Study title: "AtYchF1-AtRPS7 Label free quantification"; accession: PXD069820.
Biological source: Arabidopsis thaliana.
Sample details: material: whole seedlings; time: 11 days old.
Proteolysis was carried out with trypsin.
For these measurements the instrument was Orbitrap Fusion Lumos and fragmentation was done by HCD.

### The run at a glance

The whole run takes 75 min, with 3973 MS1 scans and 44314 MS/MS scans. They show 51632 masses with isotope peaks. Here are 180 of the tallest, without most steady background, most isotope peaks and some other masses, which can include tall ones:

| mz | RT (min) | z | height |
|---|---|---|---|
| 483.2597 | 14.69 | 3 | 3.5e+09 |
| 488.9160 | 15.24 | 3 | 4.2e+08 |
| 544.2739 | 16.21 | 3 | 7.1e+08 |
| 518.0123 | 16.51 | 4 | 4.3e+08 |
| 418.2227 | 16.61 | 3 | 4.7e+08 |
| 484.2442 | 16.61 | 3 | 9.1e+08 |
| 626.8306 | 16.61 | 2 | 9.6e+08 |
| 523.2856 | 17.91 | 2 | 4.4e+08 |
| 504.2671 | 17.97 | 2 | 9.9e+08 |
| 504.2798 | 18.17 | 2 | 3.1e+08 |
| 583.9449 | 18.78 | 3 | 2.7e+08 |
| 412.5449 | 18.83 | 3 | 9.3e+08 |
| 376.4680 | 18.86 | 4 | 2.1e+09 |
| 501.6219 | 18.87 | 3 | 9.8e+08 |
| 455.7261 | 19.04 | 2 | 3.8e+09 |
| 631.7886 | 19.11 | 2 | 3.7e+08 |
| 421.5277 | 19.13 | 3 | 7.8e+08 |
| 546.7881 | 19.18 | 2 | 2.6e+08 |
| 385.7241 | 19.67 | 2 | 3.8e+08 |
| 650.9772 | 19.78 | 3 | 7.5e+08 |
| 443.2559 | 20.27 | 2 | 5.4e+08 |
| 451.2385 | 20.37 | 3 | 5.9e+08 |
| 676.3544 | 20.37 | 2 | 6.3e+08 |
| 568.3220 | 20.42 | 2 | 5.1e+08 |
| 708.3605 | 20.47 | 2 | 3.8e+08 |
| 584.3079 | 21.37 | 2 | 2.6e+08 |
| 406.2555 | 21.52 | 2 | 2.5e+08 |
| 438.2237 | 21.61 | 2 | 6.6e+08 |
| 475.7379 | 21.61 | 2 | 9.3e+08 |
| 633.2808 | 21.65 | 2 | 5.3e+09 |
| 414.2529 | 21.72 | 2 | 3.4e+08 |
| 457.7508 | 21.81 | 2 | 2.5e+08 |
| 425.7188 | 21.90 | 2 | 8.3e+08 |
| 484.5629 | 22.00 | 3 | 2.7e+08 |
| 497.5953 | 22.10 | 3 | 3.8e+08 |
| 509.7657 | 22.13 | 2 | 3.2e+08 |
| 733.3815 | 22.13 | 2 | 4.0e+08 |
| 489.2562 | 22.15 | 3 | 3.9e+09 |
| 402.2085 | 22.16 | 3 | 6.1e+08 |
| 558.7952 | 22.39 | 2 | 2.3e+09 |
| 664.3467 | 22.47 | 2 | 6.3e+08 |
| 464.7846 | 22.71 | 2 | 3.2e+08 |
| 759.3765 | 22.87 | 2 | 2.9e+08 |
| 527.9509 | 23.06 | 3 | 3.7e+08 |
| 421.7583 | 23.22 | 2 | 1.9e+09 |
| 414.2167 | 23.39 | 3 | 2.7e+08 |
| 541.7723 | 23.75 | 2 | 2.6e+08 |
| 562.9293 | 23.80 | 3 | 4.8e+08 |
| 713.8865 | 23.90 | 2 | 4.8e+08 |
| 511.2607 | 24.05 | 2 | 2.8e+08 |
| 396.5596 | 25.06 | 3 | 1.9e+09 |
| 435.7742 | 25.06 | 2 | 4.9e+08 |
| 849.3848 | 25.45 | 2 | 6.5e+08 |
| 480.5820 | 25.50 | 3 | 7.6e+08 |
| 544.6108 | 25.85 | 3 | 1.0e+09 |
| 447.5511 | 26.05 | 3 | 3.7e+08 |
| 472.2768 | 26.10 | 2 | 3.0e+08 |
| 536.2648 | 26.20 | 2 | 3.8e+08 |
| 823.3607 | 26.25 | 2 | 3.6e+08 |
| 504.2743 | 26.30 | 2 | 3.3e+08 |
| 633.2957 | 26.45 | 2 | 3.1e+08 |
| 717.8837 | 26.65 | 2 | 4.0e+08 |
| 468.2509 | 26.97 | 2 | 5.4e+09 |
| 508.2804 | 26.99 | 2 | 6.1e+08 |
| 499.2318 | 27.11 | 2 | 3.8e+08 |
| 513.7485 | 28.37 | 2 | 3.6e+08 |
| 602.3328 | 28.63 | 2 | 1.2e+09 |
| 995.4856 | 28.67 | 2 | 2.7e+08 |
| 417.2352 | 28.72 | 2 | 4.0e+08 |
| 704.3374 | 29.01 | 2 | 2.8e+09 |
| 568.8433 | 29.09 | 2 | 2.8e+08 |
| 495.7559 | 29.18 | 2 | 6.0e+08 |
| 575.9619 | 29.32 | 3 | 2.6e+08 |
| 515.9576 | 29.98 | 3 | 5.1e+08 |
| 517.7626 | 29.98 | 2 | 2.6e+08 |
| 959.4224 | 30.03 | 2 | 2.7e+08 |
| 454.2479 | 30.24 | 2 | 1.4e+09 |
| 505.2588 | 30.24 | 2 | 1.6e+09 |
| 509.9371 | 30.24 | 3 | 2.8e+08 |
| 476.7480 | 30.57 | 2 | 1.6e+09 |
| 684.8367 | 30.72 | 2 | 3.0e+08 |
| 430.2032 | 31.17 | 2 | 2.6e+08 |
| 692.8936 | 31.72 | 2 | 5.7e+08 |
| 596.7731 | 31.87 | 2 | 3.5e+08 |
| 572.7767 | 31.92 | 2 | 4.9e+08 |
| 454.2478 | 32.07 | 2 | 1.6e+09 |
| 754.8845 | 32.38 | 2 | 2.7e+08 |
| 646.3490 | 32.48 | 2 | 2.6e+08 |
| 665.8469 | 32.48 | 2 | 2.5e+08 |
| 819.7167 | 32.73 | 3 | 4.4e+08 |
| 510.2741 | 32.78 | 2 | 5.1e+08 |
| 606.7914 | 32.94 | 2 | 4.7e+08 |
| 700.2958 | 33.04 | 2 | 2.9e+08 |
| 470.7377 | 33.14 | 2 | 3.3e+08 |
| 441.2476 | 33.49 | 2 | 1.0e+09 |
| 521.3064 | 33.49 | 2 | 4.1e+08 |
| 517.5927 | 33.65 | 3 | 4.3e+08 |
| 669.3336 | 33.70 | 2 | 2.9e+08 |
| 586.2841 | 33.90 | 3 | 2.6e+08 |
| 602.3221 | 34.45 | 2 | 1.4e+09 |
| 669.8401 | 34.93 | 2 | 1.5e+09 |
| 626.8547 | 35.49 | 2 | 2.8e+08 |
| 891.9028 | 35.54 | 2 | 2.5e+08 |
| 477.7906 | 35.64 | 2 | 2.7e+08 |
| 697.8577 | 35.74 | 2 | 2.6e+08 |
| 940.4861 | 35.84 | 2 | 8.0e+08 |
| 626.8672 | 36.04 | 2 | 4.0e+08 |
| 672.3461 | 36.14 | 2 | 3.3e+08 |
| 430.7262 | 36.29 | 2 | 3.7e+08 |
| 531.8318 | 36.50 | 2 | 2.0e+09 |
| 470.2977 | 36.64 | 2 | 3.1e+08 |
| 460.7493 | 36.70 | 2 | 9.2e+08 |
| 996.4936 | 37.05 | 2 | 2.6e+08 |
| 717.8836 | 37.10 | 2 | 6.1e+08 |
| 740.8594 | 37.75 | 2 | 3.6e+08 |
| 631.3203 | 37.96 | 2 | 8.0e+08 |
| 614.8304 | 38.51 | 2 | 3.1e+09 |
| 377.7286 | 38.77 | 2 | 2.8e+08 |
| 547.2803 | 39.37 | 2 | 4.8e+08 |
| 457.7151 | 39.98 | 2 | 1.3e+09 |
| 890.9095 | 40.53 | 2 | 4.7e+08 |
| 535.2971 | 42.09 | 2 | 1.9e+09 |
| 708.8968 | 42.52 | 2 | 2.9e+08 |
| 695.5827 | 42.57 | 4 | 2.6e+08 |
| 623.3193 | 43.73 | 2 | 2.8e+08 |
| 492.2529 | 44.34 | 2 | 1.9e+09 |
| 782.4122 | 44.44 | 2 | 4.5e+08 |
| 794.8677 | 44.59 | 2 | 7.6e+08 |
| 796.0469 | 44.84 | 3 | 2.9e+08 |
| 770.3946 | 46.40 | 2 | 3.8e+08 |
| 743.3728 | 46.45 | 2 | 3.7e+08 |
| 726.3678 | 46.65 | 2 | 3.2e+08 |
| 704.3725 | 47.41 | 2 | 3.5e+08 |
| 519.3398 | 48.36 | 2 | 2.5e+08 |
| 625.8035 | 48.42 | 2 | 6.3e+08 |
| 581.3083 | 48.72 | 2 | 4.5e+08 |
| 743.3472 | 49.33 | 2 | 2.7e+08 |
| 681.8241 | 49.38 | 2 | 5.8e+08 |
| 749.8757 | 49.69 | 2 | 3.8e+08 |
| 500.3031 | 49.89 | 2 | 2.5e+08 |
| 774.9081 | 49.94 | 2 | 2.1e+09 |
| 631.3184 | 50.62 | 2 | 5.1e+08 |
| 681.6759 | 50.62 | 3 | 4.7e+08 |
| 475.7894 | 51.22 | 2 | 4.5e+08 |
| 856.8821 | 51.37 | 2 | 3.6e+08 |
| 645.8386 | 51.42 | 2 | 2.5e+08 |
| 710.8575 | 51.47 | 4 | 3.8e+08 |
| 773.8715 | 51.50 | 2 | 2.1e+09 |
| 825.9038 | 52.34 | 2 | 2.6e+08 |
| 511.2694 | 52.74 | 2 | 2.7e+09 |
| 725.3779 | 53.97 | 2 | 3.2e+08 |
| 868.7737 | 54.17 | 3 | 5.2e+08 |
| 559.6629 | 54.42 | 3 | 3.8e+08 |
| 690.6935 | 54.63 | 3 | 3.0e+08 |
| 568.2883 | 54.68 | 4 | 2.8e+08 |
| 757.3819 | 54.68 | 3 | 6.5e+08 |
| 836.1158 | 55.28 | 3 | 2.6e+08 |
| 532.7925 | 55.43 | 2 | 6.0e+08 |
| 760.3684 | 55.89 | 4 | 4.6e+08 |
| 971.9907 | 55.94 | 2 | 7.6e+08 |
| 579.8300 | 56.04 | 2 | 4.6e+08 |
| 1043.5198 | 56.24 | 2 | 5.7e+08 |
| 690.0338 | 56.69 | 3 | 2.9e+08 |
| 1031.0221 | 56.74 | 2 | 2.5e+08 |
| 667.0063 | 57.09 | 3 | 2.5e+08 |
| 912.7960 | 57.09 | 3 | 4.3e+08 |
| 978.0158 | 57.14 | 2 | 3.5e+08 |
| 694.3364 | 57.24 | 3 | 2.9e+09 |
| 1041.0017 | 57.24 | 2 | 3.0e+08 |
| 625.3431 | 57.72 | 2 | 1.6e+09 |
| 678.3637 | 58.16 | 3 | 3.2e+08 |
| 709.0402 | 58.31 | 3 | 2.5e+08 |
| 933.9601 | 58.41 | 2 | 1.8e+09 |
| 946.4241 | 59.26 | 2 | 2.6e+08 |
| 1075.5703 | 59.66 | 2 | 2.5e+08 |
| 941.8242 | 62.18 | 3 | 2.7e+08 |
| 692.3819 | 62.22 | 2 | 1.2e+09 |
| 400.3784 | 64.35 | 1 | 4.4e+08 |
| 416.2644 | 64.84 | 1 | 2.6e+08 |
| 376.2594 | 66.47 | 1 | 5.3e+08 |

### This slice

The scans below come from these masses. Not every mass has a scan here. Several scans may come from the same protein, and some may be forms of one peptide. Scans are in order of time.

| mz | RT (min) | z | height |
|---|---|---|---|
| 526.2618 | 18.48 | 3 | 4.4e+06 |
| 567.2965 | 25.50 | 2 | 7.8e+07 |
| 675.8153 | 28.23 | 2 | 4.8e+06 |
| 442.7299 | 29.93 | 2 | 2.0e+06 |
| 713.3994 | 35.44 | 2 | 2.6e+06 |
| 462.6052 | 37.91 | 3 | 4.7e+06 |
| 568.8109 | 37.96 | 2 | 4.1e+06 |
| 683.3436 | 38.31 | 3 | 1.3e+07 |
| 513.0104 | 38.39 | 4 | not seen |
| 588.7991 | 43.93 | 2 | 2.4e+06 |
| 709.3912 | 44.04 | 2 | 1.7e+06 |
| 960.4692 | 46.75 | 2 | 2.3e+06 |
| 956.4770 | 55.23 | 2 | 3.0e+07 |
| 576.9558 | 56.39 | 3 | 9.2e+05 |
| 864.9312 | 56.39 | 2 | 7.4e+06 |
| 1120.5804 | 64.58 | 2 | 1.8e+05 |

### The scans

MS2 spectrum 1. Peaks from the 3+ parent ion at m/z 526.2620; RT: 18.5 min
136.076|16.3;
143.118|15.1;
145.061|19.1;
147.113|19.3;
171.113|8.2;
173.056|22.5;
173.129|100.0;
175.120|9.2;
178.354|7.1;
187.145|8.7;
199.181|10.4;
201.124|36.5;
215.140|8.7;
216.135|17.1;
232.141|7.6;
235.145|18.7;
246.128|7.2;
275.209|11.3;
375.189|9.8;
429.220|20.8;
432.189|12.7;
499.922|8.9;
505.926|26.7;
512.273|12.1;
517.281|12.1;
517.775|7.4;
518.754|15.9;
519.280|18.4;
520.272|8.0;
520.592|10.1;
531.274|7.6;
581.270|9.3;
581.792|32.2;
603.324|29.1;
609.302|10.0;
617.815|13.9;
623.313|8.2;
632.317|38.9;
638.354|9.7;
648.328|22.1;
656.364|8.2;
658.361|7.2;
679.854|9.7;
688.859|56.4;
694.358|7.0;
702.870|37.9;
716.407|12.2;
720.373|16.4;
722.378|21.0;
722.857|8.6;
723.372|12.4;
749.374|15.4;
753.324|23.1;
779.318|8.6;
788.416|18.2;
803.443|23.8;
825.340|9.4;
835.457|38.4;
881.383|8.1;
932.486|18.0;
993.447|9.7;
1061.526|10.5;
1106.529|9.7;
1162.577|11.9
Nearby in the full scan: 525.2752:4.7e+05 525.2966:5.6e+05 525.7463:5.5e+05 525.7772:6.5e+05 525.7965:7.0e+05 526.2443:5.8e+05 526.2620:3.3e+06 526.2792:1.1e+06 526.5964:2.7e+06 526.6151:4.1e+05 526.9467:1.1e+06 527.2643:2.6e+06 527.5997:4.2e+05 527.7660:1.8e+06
Proposed sequence: [Carbamyl]-EGLKLDETEDEKK (0.90)
Fragment annotation: 145.061 is a1, 147.113 is y1, 173.056 is b1, 275.209 is y2, 375.189 is y6++, 519.280 is y4, 520.592 is precursor-NH3+++, 609.302 is y10-NH3++, 617.815 is y10++, 648.328 is y5, 694.358 is y12-NH3++, 702.870 is y12++, 749.374 is y6, 993.447 is y8, 1106.529 is y9

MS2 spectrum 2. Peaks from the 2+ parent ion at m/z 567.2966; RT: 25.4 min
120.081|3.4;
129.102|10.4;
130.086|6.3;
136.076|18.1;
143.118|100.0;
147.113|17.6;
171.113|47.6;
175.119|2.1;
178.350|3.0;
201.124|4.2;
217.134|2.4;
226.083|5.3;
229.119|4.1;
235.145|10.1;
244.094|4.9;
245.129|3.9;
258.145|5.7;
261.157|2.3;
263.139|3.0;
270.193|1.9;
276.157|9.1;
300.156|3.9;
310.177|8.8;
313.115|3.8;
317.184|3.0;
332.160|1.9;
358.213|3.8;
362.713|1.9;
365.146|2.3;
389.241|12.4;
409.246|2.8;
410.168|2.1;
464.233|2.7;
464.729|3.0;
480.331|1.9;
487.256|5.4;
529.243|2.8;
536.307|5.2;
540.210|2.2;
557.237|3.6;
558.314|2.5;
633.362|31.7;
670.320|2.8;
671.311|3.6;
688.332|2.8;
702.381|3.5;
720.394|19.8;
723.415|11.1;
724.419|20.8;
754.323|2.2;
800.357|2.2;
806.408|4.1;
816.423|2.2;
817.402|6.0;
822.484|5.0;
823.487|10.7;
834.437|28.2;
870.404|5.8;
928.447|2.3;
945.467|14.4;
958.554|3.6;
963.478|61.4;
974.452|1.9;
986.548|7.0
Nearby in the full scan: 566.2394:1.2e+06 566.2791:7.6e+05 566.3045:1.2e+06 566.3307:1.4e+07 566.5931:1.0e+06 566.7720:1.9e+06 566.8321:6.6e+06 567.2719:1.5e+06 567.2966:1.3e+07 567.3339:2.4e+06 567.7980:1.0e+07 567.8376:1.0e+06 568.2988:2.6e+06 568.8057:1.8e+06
Proposed sequence: AVENSPFLEK (0.99)
Fragment annotation: 120.081 is imm F, 129.102 is y1-H2O, 130.086 is y1-NH3, 143.118 is a2, 147.113 is y1, 171.113 is b2, 201.124 is internal VE-CO, 217.134 is internal PF-CO, 226.083 is internal EN-H2O, 229.119 is internal VE, 244.094 is internal EN, 245.129 is internal PF, 258.145 is y2-H2O, 276.157 is y2, 300.156 is b3, 317.184 is y5++, 332.160 is internal SPF, 358.213 is internal PFL, 389.241 is y3, 487.256 is internal PFLE, 536.307 is y4, 633.362 is y5, 702.381 is y6-H2O, 720.394 is y6, 816.423 is y7-H2O, 834.437 is y7, 945.467 is y8-H2O, 963.478 is y8

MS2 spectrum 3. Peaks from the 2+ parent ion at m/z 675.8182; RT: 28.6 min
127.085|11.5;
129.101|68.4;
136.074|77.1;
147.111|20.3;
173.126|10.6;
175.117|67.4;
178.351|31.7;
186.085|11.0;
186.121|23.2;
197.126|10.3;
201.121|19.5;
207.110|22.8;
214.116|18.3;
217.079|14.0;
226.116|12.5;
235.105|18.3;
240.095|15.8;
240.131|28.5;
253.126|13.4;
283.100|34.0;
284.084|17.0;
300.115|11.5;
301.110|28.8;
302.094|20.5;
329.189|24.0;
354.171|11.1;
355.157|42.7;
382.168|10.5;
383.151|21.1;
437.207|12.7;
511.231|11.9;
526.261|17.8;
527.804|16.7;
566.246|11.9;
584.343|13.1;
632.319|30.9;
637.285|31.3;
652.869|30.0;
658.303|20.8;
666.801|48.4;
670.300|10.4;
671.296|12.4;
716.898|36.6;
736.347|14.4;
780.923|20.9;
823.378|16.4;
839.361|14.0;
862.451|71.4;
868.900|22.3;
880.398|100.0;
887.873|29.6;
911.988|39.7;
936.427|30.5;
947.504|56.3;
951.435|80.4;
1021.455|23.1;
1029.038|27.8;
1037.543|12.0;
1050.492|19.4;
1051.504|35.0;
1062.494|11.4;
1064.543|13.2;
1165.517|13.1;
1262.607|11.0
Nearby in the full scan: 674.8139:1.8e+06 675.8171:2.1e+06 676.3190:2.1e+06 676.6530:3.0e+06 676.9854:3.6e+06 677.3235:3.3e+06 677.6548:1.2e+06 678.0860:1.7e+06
Proposed sequence: QGDVAGSVAEFDR (0.99)
Fragment annotation: 175.117 is y1, 186.085 is b2, 283.100 is b3-H2O, 284.084 is b3-NH3, 301.110 is b3, 382.168 is b4-H2O, 383.151 is b4-NH3, 437.207 is y3, 566.246 is y4, 637.285 is y5, 666.801 is precursor-H2O++, 736.347 is y6, 823.378 is y7, 880.398 is y8, 951.435 is y9, 1050.492 is y10, 1165.517 is y11

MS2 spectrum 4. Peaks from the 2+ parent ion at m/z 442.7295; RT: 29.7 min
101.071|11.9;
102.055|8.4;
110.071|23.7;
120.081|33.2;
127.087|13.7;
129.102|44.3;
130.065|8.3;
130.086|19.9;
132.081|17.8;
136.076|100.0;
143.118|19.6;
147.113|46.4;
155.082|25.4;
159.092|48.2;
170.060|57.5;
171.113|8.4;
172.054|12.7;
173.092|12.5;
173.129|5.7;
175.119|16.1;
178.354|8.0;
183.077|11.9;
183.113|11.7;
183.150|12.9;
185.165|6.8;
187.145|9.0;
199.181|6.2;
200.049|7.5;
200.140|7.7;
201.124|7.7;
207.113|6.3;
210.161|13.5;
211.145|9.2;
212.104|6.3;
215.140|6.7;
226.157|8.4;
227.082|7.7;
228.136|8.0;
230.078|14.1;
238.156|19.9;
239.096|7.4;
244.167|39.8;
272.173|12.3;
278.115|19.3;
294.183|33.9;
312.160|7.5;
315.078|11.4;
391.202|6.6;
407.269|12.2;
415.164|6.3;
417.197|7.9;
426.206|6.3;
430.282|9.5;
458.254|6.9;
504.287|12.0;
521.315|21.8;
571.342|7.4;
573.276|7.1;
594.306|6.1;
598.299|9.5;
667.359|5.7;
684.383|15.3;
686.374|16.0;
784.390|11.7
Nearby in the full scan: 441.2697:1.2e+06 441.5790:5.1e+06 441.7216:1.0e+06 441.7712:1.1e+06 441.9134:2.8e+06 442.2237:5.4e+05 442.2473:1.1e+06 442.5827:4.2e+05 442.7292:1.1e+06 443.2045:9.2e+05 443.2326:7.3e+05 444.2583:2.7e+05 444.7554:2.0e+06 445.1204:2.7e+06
Proposed sequence: EAYNLFK (0.95)
Fragment annotation: 102.055 is a1, 120.081 is imm F, 129.102 is y1-H2O, 130.086 is y1-NH3, 136.076 is imm Y, 147.113 is y1, 173.092 is a2, 183.077 is b2-H2O, 294.183 is y2, 391.202 is internal YNL, 407.269 is y3, 504.287 is y4-NH3, 521.315 is y4, 573.276 is b5-H2O, 667.359 is y5-NH3, 684.383 is y5

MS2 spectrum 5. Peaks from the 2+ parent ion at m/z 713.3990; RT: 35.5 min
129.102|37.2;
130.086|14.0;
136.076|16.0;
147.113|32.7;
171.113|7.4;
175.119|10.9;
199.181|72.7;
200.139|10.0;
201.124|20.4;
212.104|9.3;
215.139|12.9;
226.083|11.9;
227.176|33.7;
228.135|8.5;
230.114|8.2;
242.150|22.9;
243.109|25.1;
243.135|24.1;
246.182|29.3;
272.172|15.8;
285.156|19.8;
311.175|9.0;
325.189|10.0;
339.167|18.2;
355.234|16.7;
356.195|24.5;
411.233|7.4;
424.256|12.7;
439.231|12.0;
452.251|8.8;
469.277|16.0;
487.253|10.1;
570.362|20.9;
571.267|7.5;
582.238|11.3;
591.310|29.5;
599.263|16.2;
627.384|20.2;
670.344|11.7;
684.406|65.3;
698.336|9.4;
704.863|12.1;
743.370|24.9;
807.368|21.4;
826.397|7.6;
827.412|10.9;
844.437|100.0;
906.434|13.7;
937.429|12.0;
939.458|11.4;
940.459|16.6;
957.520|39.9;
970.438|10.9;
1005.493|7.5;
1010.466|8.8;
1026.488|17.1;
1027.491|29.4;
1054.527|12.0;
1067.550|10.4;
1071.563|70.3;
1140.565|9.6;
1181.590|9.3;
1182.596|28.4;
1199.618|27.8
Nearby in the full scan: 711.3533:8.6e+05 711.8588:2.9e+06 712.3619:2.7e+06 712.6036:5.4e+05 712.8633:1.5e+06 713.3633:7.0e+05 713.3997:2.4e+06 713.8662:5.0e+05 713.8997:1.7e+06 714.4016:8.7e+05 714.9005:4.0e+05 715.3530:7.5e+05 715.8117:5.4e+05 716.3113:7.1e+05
Proposed sequence: ILQNLC[Carbamidomethyl]GGPNIVK (0.99)
Fragment annotation: 129.102 is y1-H2O, 130.086 is y1-NH3, 147.113 is y1, 199.181 is a2, 200.139 is internal NL-CO, 212.104 is internal PN, 227.176 is b2, 228.135 is internal NL, 242.150 is internal LQ, 243.109 is internal QN, 246.182 is y2, 325.189 is internal PNI, 355.234 is b3, 356.195 is internal LQN, 424.256 is internal PNIV, 452.251 is b4-NH3, 469.277 is b4, 570.362 is y5, 627.384 is y6, 684.406 is y7, 827.412 is y8-NH3, 844.437 is y8, 957.520 is y9, 1054.527 is y10-NH3, 1071.563 is y10, 1182.596 is y11-NH3, 1199.618 is y11

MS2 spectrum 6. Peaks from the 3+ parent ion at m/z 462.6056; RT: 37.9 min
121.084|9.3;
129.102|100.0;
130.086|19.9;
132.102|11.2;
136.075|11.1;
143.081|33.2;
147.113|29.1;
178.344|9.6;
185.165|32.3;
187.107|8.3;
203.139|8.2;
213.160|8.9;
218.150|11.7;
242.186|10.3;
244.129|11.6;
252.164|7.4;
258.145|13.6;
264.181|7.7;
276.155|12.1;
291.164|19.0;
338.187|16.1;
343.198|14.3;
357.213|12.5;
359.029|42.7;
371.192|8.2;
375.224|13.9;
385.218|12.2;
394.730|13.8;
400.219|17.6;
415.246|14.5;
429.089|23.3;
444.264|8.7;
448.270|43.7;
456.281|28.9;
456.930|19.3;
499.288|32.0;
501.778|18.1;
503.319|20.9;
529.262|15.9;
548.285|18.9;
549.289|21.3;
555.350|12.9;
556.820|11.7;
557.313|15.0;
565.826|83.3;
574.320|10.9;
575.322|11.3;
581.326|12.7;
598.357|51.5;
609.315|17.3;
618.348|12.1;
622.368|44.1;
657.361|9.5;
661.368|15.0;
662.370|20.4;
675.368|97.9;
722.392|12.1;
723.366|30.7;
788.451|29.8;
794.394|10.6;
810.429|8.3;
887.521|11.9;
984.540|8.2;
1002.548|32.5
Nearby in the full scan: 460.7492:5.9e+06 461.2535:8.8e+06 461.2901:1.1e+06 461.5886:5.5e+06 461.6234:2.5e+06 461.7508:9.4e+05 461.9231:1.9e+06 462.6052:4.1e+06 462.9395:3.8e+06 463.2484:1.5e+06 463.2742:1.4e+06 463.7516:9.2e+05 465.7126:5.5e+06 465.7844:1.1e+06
Proposed sequence: [Carbamyl]-VIKDVLGDKVEK (0.90)
Fragment annotation: 129.102 is y1-H2O, 130.086 is y1-NH3, 143.081 is b1, 147.113 is y1, 185.165 is internal VL-CO, 213.160 is internal VL, 242.186 is internal IK, 244.129 is internal KD, 252.164 is y4++, 258.145 is y2-H2O, 276.155 is y2, 338.187 is y6++, 343.198 is internal KDV, 357.213 is y3-H2O, 375.224 is y3, 394.730 is y7++, 400.219 is internal GDKV, 415.246 is y11+++, 444.264 is y8++, 456.281 is internal IKDV, 456.930 is precursor-NH3+++, 499.288 is b4, 501.778 is y9++, 503.319 is y4, 556.820 is y10-H2O++, 557.313 is y10-NH3++, 565.826 is y10++, 581.326 is b5-NH3, 598.357 is b5, 618.348 is y5, 622.368 is y11++, 657.361 is y6-H2O, 675.368 is y6, 788.451 is y7, 887.521 is y8, 984.540 is y9-H2O, 1002.548 is y9

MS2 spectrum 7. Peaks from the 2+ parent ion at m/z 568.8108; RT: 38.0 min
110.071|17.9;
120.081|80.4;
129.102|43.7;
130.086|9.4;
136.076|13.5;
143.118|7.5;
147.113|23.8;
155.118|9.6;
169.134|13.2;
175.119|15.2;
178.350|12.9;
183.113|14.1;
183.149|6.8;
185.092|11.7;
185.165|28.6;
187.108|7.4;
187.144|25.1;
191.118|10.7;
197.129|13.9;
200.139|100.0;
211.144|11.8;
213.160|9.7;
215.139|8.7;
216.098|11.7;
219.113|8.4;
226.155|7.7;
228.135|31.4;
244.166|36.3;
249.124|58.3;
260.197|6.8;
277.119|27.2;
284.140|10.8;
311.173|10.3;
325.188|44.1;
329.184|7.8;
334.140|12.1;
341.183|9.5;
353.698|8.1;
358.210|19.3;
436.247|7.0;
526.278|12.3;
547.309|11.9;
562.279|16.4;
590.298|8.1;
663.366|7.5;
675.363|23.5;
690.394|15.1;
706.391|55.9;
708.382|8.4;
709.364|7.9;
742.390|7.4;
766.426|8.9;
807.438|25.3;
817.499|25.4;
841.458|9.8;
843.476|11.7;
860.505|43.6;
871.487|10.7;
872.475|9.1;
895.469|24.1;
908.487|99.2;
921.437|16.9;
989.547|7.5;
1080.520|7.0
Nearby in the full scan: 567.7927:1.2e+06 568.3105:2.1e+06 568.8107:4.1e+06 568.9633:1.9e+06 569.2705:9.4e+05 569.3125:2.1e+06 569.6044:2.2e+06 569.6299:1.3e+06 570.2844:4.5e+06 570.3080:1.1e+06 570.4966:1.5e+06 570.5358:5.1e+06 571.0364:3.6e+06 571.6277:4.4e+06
Proposed sequence: FEGLC[Carbamidomethyl]K[Carbamyl]VIK (0.90)
Fragment annotation: 120.081 is imm F, 129.102 is y1-H2O, 130.086 is y1-NH3, 147.113 is y1, 249.124 is a2, 260.197 is y2, 277.119 is b2, 334.140 is b3, 690.394 is y5, 843.476 is y7-NH3, 860.505 is y7, 989.547 is y8

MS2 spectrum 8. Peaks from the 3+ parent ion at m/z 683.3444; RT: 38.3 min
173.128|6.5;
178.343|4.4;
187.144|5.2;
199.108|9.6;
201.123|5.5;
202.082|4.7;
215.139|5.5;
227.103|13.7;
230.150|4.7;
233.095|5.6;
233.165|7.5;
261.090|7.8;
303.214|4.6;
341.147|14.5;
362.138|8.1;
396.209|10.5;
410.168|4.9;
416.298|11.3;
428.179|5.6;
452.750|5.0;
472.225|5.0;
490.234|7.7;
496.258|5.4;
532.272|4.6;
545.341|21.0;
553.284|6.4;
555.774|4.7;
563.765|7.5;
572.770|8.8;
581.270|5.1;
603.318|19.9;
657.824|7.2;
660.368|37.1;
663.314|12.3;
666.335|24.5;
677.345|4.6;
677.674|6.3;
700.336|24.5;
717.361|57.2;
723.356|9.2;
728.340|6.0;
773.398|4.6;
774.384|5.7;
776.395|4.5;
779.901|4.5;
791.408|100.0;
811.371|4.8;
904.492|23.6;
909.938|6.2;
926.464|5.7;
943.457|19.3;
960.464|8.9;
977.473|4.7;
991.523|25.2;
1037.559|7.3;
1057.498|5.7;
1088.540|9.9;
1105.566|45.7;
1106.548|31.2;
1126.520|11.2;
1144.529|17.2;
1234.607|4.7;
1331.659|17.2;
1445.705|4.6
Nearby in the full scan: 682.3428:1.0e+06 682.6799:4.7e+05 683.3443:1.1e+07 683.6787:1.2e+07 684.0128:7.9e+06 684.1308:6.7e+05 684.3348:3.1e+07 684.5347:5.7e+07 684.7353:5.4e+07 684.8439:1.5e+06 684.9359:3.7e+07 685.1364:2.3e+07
Proposed sequence: KTMEINPENSIMDELRK (0.99)
Fragment annotation: 173.128 is internal SI-CO, 199.108 is internal PE-CO, 201.123 is internal SI, 202.082 is internal NS, 227.103 is internal PE, 230.150 is b2, 233.095 is internal TM, 261.090 is internal ME, 303.214 is y2, 341.147 is internal NPE, 362.138 is internal TME, 396.209 is y6++, 416.298 is y3, 428.179 is internal PENS, 452.750 is y7++, 490.234 is b4, 545.341 is y4, 553.284 is y9++, 563.765 is b10-H2O++, 572.770 is b10++, 603.318 is b5, 657.824 is y11-NH3++, 660.368 is y5, 666.335 is y11++, 677.345 is precursor-H2O+++, 677.674 is precursor-NH3+++, 700.336 is b6-NH3, 717.361 is b6, 723.356 is y12++, 773.398 is y6-H2O, 774.384 is y6-NH3, 779.901 is y13++, 791.408 is y6, 904.492 is y7, 909.938 is y15++, 943.457 is b8, 960.464 is y16++, 991.523 is y8, 1057.498 is b9, 1088.540 is y9-NH3, 1105.566 is y9, 1126.520 is b10-H2O, 1144.529 is b10, 1234.607 is y10, 1331.659 is y11, 1445.705 is y12

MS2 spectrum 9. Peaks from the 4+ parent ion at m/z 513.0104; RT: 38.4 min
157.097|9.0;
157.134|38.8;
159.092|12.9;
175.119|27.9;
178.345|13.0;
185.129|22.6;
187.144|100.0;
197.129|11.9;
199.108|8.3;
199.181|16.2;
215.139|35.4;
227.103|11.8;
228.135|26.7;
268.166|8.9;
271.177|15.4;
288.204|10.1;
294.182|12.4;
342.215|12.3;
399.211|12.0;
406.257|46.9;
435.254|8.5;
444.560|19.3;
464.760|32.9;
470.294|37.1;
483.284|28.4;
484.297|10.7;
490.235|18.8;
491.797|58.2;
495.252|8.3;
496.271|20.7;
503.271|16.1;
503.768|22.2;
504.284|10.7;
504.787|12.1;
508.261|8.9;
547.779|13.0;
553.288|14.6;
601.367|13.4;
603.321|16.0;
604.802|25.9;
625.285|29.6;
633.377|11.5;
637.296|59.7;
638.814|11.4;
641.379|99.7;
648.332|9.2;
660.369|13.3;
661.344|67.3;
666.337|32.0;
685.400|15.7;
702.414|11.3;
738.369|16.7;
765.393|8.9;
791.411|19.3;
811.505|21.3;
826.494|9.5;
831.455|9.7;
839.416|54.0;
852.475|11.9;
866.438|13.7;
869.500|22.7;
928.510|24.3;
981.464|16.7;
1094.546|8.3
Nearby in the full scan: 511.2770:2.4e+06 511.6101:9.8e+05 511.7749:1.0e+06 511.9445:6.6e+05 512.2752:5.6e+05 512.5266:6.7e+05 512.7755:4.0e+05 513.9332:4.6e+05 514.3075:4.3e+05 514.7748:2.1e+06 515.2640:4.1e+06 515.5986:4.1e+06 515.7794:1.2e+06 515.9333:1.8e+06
Proposed sequence: KTMEINPENSIMDELRK via the M+1 peak (0.85)
Fragment annotation: 444.560 is y11+++, 490.235 is b4, 496.271 is y8++, 508.261 is precursor-H2O++++, 553.288 is y9++, 603.321 is b5, 660.369 is y5, 666.337 is y11++, 791.411 is y6

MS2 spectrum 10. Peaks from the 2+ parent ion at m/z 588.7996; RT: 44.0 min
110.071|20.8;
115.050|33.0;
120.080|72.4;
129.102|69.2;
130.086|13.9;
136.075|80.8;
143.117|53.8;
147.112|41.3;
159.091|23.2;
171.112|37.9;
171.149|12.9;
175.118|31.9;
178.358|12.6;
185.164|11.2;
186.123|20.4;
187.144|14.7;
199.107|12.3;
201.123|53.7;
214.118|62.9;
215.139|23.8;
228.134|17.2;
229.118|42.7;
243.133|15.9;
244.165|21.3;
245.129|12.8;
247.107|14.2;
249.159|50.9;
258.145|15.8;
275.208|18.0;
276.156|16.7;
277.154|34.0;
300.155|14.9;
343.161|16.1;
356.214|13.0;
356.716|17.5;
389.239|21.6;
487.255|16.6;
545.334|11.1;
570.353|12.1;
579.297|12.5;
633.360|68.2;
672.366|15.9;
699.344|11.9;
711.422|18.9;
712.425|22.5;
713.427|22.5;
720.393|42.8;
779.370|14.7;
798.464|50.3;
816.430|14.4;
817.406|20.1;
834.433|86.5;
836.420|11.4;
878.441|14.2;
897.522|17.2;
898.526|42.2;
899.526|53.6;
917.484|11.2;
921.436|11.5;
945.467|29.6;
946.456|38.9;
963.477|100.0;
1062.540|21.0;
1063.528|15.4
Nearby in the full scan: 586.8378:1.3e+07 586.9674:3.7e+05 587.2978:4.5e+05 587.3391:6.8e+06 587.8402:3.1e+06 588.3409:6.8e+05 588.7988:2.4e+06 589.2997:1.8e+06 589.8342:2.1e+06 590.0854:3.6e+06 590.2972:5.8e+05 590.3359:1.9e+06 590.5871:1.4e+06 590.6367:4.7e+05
Relative to scan 2, this peptide measures about 43.01 Da heavier. Recurring here: that scan's y1, y2, y3, y5, y6, y7 and y8. Shifted by that mass: scan 2's b2 to 214.118, b3 to 343.161.
Proposed sequence: [Carbamyl]-AVENSPFLEK (0.90)
Fragment annotation: 115.050 is b1, 120.080 is imm F, 129.102 is y1-H2O, 130.086 is y1-NH3, 147.112 is y1, 186.123 is a2, 214.118 is b2, 258.145 is y2-H2O, 276.156 is y2, 343.161 is b3, 389.239 is y3, 487.255 is internal PFLE, 633.360 is y5, 720.393 is y6, 816.430 is y7-H2O, 817.406 is y7-NH3, 834.433 is y7, 945.467 is y8-H2O, 946.456 is y8-NH3, 963.477 is y8, 1062.540 is y9

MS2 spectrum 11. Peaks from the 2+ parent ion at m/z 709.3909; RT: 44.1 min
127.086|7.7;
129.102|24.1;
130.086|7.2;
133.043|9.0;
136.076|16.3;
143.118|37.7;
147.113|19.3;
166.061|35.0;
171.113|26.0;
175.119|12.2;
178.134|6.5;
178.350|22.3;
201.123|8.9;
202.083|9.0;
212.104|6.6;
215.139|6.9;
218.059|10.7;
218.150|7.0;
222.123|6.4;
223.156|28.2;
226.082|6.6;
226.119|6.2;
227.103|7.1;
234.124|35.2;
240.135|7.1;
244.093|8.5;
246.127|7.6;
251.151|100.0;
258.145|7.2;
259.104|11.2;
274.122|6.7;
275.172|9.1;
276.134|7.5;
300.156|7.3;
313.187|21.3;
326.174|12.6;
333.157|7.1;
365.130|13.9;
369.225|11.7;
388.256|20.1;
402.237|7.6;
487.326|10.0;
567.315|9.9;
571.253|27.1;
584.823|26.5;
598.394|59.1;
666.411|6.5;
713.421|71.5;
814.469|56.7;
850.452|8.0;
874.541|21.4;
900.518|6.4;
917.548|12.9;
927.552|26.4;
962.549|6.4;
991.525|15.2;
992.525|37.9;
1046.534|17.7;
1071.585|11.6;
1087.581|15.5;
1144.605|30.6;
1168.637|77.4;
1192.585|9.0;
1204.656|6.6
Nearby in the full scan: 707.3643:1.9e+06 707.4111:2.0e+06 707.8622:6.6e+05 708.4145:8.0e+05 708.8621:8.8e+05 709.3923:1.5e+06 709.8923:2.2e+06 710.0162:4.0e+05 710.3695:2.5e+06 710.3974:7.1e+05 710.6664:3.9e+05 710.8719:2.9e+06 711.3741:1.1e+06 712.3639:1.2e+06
Proposed sequence: AVENSPFLEK[Carbamyl]LK (0.40)
Fragment annotation: 129.102 is y1-H2O, 130.086 is y1-NH3, 143.118 is a2, 147.113 is y1, 171.113 is b2, 300.156 is b3, 402.237 is y6-NH3++, 900.518 is y7-NH3, 917.548 is y7

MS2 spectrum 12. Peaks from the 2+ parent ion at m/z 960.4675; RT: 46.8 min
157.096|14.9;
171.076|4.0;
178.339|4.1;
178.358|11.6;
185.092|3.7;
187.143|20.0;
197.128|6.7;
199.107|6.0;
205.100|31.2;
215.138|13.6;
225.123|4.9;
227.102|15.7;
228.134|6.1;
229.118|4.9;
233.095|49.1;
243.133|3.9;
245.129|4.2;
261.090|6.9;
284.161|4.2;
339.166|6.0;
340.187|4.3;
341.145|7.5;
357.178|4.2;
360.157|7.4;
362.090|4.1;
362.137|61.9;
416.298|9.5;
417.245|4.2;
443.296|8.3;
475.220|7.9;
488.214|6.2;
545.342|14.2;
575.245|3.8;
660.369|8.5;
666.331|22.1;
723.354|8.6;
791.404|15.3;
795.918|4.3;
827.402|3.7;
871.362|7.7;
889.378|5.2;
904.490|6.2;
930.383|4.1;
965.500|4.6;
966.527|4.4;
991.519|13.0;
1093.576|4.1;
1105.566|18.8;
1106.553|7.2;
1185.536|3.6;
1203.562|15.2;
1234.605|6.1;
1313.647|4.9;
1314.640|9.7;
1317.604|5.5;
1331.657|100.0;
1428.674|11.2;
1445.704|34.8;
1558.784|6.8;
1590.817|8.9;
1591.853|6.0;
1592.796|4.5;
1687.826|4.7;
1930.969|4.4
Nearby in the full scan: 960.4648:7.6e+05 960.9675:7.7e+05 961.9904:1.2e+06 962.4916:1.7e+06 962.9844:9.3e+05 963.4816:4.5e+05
Relative to scan 8, this peptide measures about 128.09 Da lighter. Recurring here: scan 8's y7, y8, y9, y10, y11, y11++, y12 and y12++. Moved by the same mass: that scan's b4 to 362.137 (b3 here), b5 to 475.220 (b4 here).
Proposed sequence: TMEINPENSIMDELRK (0.99)
Fragment annotation: 199.107 is internal PE-CO, 205.100 is a2, 215.138 is internal EI-CO, 225.123 is internal EI-H2O, 227.102 is internal PE, 228.134 is internal IN, 233.095 is b2, 243.133 is internal EI, 245.129 is internal IM, 261.090 is internal ME, 339.166 is internal EIN-H2O, 341.145 is internal NPE, 357.178 is internal EIN, 360.157 is internal IMD, 362.137 is b3, 416.298 is y3, 475.220 is b4, 488.214 is internal MEIN, 545.342 is y4, 660.369 is y5, 666.331 is y11++, 723.354 is y12++, 791.404 is y6, 904.490 is y7, 991.519 is y8, 1105.566 is y9, 1234.605 is y10, 1313.647 is y11-H2O, 1314.640 is y11-NH3, 1331.657 is y11, 1428.674 is y12-NH3, 1445.704 is y12, 1558.784 is y13, 1687.826 is y14

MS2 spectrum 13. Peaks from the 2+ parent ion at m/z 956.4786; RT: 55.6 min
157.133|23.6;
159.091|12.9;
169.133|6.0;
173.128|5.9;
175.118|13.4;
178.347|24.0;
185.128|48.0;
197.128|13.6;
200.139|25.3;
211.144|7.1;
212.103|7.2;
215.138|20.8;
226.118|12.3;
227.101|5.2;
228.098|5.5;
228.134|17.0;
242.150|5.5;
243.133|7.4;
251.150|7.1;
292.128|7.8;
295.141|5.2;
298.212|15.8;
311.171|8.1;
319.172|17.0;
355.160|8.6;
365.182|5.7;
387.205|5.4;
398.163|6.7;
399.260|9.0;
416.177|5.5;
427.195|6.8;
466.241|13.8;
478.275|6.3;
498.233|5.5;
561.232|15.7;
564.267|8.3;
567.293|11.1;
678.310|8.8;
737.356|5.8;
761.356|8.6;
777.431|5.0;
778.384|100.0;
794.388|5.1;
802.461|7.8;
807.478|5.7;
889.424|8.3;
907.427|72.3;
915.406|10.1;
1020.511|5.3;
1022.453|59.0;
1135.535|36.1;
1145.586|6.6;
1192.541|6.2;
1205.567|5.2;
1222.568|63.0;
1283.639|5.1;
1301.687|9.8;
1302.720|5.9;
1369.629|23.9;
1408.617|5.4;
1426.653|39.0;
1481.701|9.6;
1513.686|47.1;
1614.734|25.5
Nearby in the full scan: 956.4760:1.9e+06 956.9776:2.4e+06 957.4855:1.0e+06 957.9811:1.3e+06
Proposed sequence: ALLTSGFSLDEPNTFGSR (0.99)
Fragment annotation: 157.133 is a2, 175.118 is y1, 185.128 is b2, 197.128 is internal LT-H2O, 212.103 is internal PN, 215.138 is internal LT, 227.101 is internal EP, 292.128 is internal SGF, 298.212 is b3, 319.172 is y3, 399.260 is b4, 466.241 is y4, 567.293 is y5, 761.356 is y7-NH3, 778.384 is y7, 889.424 is y8-H2O, 907.427 is y8, 1022.453 is y9, 1135.535 is y10, 1222.568 is y11, 1369.629 is y12, 1426.653 is y13, 1513.686 is y14, 1614.734 is y15

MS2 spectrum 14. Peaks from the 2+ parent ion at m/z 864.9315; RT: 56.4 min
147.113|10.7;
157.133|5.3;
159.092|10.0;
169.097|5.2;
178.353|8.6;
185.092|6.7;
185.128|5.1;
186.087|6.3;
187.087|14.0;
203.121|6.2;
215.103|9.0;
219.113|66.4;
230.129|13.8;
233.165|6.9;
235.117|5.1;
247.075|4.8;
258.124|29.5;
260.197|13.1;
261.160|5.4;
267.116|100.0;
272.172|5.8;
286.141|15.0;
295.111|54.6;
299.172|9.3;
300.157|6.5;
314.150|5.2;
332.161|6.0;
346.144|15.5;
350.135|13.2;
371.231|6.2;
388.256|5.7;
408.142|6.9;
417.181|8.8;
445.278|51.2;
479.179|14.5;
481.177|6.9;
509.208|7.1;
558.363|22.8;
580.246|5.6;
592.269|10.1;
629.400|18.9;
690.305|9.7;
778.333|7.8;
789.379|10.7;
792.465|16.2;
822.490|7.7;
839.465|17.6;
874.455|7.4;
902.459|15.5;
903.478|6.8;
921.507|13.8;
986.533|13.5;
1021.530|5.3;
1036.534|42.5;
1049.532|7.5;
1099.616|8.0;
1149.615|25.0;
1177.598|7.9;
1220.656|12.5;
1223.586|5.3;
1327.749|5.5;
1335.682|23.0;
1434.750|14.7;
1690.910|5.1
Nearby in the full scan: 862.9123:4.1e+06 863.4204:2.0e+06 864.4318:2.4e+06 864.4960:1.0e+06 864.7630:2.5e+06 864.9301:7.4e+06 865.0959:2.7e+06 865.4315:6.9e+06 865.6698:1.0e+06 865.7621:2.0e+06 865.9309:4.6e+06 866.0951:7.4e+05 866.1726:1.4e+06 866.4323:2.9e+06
Proposed sequence: YMVDAIDEYAIGQLK (0.99)
Fragment annotation: 147.113 is y1, 157.133 is internal AI-CO, 185.128 is internal AI, 186.087 is internal GQ, 215.103 is internal VD, 260.197 is y2, 267.116 is a2, 286.141 is internal VDA, 295.111 is b2, 299.172 is internal IGQ, 300.157 is internal DAI, 346.144 is internal MVD, 371.231 is y3-NH3, 388.256 is y3, 408.142 is internal DEY, 417.181 is internal MVDA, 445.278 is y4, 479.179 is internal DEYA, 509.208 is b4, 558.363 is y5, 580.246 is b5, 629.400 is y6, 792.465 is y7, 921.507 is y8, 1036.534 is y9, 1149.615 is y10, 1220.656 is y11, 1335.682 is y12, 1434.750 is y13

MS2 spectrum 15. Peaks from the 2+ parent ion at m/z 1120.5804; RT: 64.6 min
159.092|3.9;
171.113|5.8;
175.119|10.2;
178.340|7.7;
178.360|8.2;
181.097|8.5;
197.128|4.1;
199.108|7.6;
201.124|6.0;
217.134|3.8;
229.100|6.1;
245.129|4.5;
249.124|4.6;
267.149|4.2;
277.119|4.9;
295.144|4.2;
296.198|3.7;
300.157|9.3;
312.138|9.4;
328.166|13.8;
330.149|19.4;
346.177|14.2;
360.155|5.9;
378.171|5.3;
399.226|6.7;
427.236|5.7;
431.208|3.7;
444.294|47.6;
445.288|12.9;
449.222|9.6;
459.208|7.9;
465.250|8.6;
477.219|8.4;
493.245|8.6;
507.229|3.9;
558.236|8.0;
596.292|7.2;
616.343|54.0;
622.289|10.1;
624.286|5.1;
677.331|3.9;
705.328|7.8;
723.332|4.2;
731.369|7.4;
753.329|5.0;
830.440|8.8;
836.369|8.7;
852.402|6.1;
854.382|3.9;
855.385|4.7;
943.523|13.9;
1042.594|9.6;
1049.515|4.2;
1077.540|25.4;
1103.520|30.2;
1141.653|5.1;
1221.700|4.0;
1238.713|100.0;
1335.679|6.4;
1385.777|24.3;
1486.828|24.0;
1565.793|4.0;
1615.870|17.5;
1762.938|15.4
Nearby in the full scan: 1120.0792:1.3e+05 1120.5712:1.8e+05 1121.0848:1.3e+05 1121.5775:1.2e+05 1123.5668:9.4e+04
Proposed sequence: MPTFFETFPVVLVDGDGIVR via the M+1 peak (0.90)
Fragment annotation: 171.113 is internal GI, 175.119 is y1, 181.097 is internal PT-H2O, 197.128 is internal PV, 199.108 is internal PT, 217.134 is internal FP-CO, 229.100 is b2, 245.129 is internal FP, 249.124 is internal TF, 267.149 is internal FF-CO, 277.119 is internal FE, 295.144 is internal FF, 296.198 is internal PVV, 312.138 is b3-H2O, 328.166 is internal PTF-H2O, 330.149 is b3, 346.177 is internal PTF, 444.294 is y4, 449.222 is a4, 459.208 is b4-H2O, 477.219 is b4, 493.245 is internal PTFF, 596.292 is a5, 616.343 is y6, 622.289 is internal PTFFE, 624.286 is b5, 723.332 is internal PTFFET, 731.369 is y7, 753.329 is b6, 830.440 is y8, 836.369 is b7-H2O, 854.382 is b7, 855.385 is b7 13C, 943.523 is y9, 1042.594 is y10, 1141.653 is y11, 1238.713 is y12, 1385.777 is y13, 1486.828 is y14, 1615.870 is y15, 1762.938 is y16

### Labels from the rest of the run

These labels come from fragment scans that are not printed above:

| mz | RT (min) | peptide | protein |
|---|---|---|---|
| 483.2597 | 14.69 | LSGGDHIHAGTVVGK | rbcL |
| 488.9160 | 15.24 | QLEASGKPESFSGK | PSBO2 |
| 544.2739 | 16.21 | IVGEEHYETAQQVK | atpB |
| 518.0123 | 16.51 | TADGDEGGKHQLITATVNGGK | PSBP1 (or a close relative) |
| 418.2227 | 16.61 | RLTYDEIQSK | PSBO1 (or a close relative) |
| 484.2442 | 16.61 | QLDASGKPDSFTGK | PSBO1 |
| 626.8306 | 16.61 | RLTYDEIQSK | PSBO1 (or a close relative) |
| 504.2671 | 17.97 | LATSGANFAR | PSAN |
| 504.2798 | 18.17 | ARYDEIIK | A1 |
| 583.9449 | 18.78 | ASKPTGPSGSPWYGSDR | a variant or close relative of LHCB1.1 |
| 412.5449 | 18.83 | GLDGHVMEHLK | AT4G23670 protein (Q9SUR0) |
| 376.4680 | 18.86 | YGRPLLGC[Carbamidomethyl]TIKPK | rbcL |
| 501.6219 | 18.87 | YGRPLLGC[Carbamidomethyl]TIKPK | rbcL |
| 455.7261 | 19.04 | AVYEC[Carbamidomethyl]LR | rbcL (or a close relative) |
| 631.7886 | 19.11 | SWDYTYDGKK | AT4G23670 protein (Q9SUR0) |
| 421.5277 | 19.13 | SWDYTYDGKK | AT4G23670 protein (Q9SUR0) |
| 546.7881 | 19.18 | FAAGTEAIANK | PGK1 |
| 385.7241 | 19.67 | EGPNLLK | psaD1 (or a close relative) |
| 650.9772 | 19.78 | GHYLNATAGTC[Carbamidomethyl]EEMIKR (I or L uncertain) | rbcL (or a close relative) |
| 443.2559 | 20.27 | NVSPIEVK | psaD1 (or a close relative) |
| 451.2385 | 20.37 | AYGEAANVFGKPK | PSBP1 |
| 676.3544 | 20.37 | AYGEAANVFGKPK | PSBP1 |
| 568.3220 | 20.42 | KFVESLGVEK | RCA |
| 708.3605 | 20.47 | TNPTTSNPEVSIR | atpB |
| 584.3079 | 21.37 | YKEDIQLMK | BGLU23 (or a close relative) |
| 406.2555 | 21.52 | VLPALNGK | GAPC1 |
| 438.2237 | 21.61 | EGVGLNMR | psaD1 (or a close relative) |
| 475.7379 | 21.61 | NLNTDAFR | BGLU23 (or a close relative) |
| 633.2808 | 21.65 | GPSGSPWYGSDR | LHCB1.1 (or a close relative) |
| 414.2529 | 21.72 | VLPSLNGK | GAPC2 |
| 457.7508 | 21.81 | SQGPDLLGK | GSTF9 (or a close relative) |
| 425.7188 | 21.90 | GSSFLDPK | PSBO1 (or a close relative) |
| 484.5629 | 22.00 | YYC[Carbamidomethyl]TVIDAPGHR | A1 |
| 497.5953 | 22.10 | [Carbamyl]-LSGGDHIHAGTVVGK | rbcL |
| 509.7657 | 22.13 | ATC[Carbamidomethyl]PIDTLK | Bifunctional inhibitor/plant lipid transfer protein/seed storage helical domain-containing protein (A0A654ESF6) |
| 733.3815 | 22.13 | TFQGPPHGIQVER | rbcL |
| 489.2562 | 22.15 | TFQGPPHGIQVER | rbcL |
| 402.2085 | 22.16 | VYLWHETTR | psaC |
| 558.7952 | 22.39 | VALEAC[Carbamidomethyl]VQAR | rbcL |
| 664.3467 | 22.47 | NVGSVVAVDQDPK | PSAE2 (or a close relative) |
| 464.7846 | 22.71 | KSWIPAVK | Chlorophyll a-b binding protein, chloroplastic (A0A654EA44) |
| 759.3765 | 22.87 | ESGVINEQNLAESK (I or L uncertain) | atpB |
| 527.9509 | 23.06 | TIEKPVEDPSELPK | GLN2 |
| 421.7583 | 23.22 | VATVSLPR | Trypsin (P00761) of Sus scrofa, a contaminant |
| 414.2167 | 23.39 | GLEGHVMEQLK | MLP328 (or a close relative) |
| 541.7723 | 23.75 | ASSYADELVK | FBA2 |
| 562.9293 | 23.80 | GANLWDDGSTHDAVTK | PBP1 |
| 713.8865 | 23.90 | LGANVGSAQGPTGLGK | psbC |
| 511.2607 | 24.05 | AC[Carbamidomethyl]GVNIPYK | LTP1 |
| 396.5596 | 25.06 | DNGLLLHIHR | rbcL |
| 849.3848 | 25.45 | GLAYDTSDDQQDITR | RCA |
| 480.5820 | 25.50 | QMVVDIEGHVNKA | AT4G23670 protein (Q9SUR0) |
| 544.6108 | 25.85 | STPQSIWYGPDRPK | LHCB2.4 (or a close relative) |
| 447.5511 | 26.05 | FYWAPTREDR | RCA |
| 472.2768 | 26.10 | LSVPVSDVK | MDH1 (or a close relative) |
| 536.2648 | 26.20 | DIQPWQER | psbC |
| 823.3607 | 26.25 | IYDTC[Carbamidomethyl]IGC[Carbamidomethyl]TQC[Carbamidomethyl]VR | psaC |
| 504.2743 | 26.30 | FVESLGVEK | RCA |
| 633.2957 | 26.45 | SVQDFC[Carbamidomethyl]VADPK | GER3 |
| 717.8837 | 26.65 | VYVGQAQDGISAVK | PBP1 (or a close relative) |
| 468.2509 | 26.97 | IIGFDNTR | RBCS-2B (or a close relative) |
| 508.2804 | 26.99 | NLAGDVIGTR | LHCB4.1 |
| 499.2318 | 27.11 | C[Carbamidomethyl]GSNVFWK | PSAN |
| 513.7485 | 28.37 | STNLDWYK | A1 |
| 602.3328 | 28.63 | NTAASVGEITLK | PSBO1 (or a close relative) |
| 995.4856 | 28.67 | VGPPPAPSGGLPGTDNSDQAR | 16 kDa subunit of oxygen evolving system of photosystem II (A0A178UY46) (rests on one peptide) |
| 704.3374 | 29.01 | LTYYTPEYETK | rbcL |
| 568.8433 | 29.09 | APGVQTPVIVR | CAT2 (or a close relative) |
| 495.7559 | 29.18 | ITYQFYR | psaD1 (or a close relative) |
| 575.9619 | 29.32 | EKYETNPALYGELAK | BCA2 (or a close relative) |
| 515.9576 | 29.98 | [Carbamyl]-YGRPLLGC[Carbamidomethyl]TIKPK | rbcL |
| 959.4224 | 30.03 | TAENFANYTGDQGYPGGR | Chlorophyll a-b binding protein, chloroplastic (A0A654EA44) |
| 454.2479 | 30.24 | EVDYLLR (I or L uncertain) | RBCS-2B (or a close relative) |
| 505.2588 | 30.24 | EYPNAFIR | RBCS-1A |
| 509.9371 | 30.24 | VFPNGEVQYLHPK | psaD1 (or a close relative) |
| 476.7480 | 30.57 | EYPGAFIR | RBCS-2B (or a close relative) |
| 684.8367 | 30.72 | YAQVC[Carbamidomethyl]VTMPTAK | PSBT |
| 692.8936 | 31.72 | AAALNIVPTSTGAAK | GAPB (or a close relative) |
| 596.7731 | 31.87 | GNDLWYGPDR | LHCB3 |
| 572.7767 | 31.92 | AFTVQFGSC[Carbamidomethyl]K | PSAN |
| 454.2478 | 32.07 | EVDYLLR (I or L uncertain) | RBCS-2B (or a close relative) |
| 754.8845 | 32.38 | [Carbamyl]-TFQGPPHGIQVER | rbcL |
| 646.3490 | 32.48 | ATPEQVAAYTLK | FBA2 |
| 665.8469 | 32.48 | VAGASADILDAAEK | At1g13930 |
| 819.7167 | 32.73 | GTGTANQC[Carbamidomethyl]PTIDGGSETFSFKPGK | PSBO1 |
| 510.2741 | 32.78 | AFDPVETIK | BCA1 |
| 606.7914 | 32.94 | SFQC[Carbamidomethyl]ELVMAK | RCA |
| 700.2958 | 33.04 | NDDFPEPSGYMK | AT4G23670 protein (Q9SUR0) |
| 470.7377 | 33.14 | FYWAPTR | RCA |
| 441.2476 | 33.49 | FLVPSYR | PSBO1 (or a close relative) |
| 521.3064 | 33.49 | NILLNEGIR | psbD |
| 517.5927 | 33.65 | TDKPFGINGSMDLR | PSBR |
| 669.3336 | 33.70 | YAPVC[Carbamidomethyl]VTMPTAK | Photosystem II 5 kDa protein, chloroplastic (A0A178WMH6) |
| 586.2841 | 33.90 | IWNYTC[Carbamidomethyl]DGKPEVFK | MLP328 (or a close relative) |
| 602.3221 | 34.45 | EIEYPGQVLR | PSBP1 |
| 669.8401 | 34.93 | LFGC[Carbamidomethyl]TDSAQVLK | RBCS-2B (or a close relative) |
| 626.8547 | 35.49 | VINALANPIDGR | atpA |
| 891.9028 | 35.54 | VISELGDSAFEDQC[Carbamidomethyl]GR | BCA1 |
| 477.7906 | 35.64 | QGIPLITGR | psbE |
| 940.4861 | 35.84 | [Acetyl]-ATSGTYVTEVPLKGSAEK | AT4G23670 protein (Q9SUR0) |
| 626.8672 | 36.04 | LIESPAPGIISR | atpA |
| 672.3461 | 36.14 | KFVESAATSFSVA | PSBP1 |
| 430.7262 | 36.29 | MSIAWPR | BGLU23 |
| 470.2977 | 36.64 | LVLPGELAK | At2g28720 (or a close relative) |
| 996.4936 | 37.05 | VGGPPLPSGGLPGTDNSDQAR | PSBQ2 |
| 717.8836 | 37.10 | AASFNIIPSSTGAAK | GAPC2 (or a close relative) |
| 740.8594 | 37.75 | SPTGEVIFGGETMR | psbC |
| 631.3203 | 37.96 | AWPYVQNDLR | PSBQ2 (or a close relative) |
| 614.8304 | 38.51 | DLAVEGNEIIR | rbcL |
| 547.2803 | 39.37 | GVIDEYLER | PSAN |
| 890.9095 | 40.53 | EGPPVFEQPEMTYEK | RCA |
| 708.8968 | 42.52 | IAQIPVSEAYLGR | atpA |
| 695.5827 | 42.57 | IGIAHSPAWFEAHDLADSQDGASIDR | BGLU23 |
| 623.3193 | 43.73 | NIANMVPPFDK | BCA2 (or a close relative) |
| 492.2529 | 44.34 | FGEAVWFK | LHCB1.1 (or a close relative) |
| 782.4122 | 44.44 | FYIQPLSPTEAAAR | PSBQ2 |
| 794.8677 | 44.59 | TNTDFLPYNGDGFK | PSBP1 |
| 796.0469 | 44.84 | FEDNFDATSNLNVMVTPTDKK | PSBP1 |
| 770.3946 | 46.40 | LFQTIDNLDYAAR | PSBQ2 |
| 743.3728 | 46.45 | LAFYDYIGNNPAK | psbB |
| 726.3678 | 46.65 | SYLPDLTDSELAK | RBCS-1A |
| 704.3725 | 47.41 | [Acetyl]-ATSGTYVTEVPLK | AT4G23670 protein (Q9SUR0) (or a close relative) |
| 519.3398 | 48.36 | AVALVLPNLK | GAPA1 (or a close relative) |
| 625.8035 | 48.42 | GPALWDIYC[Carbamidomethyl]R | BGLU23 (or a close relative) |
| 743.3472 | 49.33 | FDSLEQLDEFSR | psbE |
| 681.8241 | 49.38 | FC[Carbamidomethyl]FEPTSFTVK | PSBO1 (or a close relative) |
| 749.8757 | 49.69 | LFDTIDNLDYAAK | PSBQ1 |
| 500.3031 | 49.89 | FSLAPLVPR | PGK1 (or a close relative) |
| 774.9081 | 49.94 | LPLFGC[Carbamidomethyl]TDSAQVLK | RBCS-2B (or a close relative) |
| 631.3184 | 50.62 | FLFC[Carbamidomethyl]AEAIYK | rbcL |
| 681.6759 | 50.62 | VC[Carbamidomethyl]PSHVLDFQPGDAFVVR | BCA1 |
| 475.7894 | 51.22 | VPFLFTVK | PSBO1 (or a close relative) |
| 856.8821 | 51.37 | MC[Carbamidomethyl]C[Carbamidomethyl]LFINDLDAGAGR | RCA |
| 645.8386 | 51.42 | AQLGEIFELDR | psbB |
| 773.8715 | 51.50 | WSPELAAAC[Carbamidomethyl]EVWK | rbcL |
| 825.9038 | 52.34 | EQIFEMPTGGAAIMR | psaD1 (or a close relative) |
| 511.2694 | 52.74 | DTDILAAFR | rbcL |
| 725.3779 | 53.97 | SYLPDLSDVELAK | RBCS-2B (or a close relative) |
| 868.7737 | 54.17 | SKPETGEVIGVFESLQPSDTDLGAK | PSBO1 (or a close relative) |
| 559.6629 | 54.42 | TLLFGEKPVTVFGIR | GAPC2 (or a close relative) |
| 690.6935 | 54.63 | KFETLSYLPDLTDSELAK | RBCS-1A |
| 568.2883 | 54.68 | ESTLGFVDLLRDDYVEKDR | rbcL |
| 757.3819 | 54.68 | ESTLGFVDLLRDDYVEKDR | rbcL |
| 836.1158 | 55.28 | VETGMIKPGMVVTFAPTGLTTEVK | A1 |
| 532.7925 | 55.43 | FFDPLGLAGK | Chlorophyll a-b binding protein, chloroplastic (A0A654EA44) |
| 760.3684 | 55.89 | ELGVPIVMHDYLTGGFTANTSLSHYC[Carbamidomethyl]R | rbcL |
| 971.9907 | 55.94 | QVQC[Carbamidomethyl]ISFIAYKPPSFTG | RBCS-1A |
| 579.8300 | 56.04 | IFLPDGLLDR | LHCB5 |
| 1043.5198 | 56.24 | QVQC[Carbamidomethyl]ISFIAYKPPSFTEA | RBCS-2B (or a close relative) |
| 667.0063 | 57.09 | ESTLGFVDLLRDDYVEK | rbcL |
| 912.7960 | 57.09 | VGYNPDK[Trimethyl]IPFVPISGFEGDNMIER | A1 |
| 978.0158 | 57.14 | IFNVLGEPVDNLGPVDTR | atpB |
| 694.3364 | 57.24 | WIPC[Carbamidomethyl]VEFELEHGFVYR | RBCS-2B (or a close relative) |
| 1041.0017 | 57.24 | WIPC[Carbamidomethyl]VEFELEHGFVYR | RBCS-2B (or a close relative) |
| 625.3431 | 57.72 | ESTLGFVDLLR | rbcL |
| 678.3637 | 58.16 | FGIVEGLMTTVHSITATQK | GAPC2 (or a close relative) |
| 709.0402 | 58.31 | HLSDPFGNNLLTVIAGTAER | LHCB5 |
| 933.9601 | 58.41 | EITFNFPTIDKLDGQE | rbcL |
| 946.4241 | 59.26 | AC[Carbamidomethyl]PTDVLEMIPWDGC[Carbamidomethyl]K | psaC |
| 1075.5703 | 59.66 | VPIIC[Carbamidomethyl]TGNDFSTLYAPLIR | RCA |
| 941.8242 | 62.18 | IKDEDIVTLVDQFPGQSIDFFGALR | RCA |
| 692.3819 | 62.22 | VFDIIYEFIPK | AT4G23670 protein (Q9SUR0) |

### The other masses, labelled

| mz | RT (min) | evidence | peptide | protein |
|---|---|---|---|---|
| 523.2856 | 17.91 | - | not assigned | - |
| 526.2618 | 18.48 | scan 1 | [Carbamyl]-EGLKLDETEDEKK | HSP90-2 (or a close relative) |
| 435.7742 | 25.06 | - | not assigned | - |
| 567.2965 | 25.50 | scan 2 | AVENSPFLEK | HSP90-2 (or a close relative) |
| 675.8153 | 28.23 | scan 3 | QGDVAGSVAEFDR | At3g05625 (Q8GUK5) |
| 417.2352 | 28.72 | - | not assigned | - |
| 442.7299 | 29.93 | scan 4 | EAYNLFK | At3g05625 (Q8GUK5) |
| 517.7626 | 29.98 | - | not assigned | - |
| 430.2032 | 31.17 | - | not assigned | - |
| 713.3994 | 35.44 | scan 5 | ILQNLC[Carbamidomethyl]GGPNIVK | CKA1 (or a close relative) |
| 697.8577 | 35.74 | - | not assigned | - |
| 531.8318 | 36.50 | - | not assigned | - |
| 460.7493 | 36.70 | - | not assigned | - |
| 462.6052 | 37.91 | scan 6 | [Carbamyl]-VIKDVLGDKVEK | HSP90-2 (or a close relative) |
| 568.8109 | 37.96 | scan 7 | FEGLC[Carbamidomethyl]K[Carbamyl]VIK | HSP90-2 (or a close relative) |
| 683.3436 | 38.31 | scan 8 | KTMEINPENSIMDELRK | HSP90-2 (or a close relative) |
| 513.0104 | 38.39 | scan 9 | KTMEINPENSIMDELRK via the M+1 peak | HSP90-2 (or a close relative) |
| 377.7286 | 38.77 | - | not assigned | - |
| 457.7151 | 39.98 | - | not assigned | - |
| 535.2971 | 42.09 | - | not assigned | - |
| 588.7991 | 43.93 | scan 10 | [Carbamyl]-AVENSPFLEK | HSP90-2 (or a close relative) |
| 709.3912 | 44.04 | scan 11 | AVENSPFLEK[Carbamyl]LK (only a guess) | HSP90-2 (or a close relative), if the peptide is right |
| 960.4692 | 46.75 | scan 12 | TMEINPENSIMDELRK | HSP90-2 (or a close relative) |
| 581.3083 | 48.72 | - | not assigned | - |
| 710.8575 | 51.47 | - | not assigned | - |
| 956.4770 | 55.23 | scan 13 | ALLTSGFSLDEPNTFGSR | HSP90-2 (or a close relative) |
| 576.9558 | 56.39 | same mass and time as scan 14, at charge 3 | YMVDAIDEYAIGQLK | HSP90-2 (or a close relative) |
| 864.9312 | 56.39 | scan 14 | YMVDAIDEYAIGQLK | HSP90-2 (or a close relative) |
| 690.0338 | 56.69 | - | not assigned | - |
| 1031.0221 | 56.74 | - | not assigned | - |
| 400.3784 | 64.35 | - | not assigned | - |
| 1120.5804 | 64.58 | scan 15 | MPTFFETFPVVLVDGDGIVR via the M+1 peak | psbB |
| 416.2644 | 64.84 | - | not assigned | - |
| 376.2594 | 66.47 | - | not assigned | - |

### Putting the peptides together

- Scans 1, 2, 6, 7, 8, 9, 10, 12, 13 and 14: 8 peptides of Heat shock protein 90-2 (HSP90-2, P55737). These scans cover residues 472-481, 491-505, 518-530, 539-556, 603-619 and 641-658 of its 699 residues. Each could also come from a close relative. Scan 11 may belong here too.
- Scans 3 and 4: 2 peptides of At3g05625 (At3g05625, Q8GUK5). These scans cover residues 82-94 and 173-179 of its 257 residues.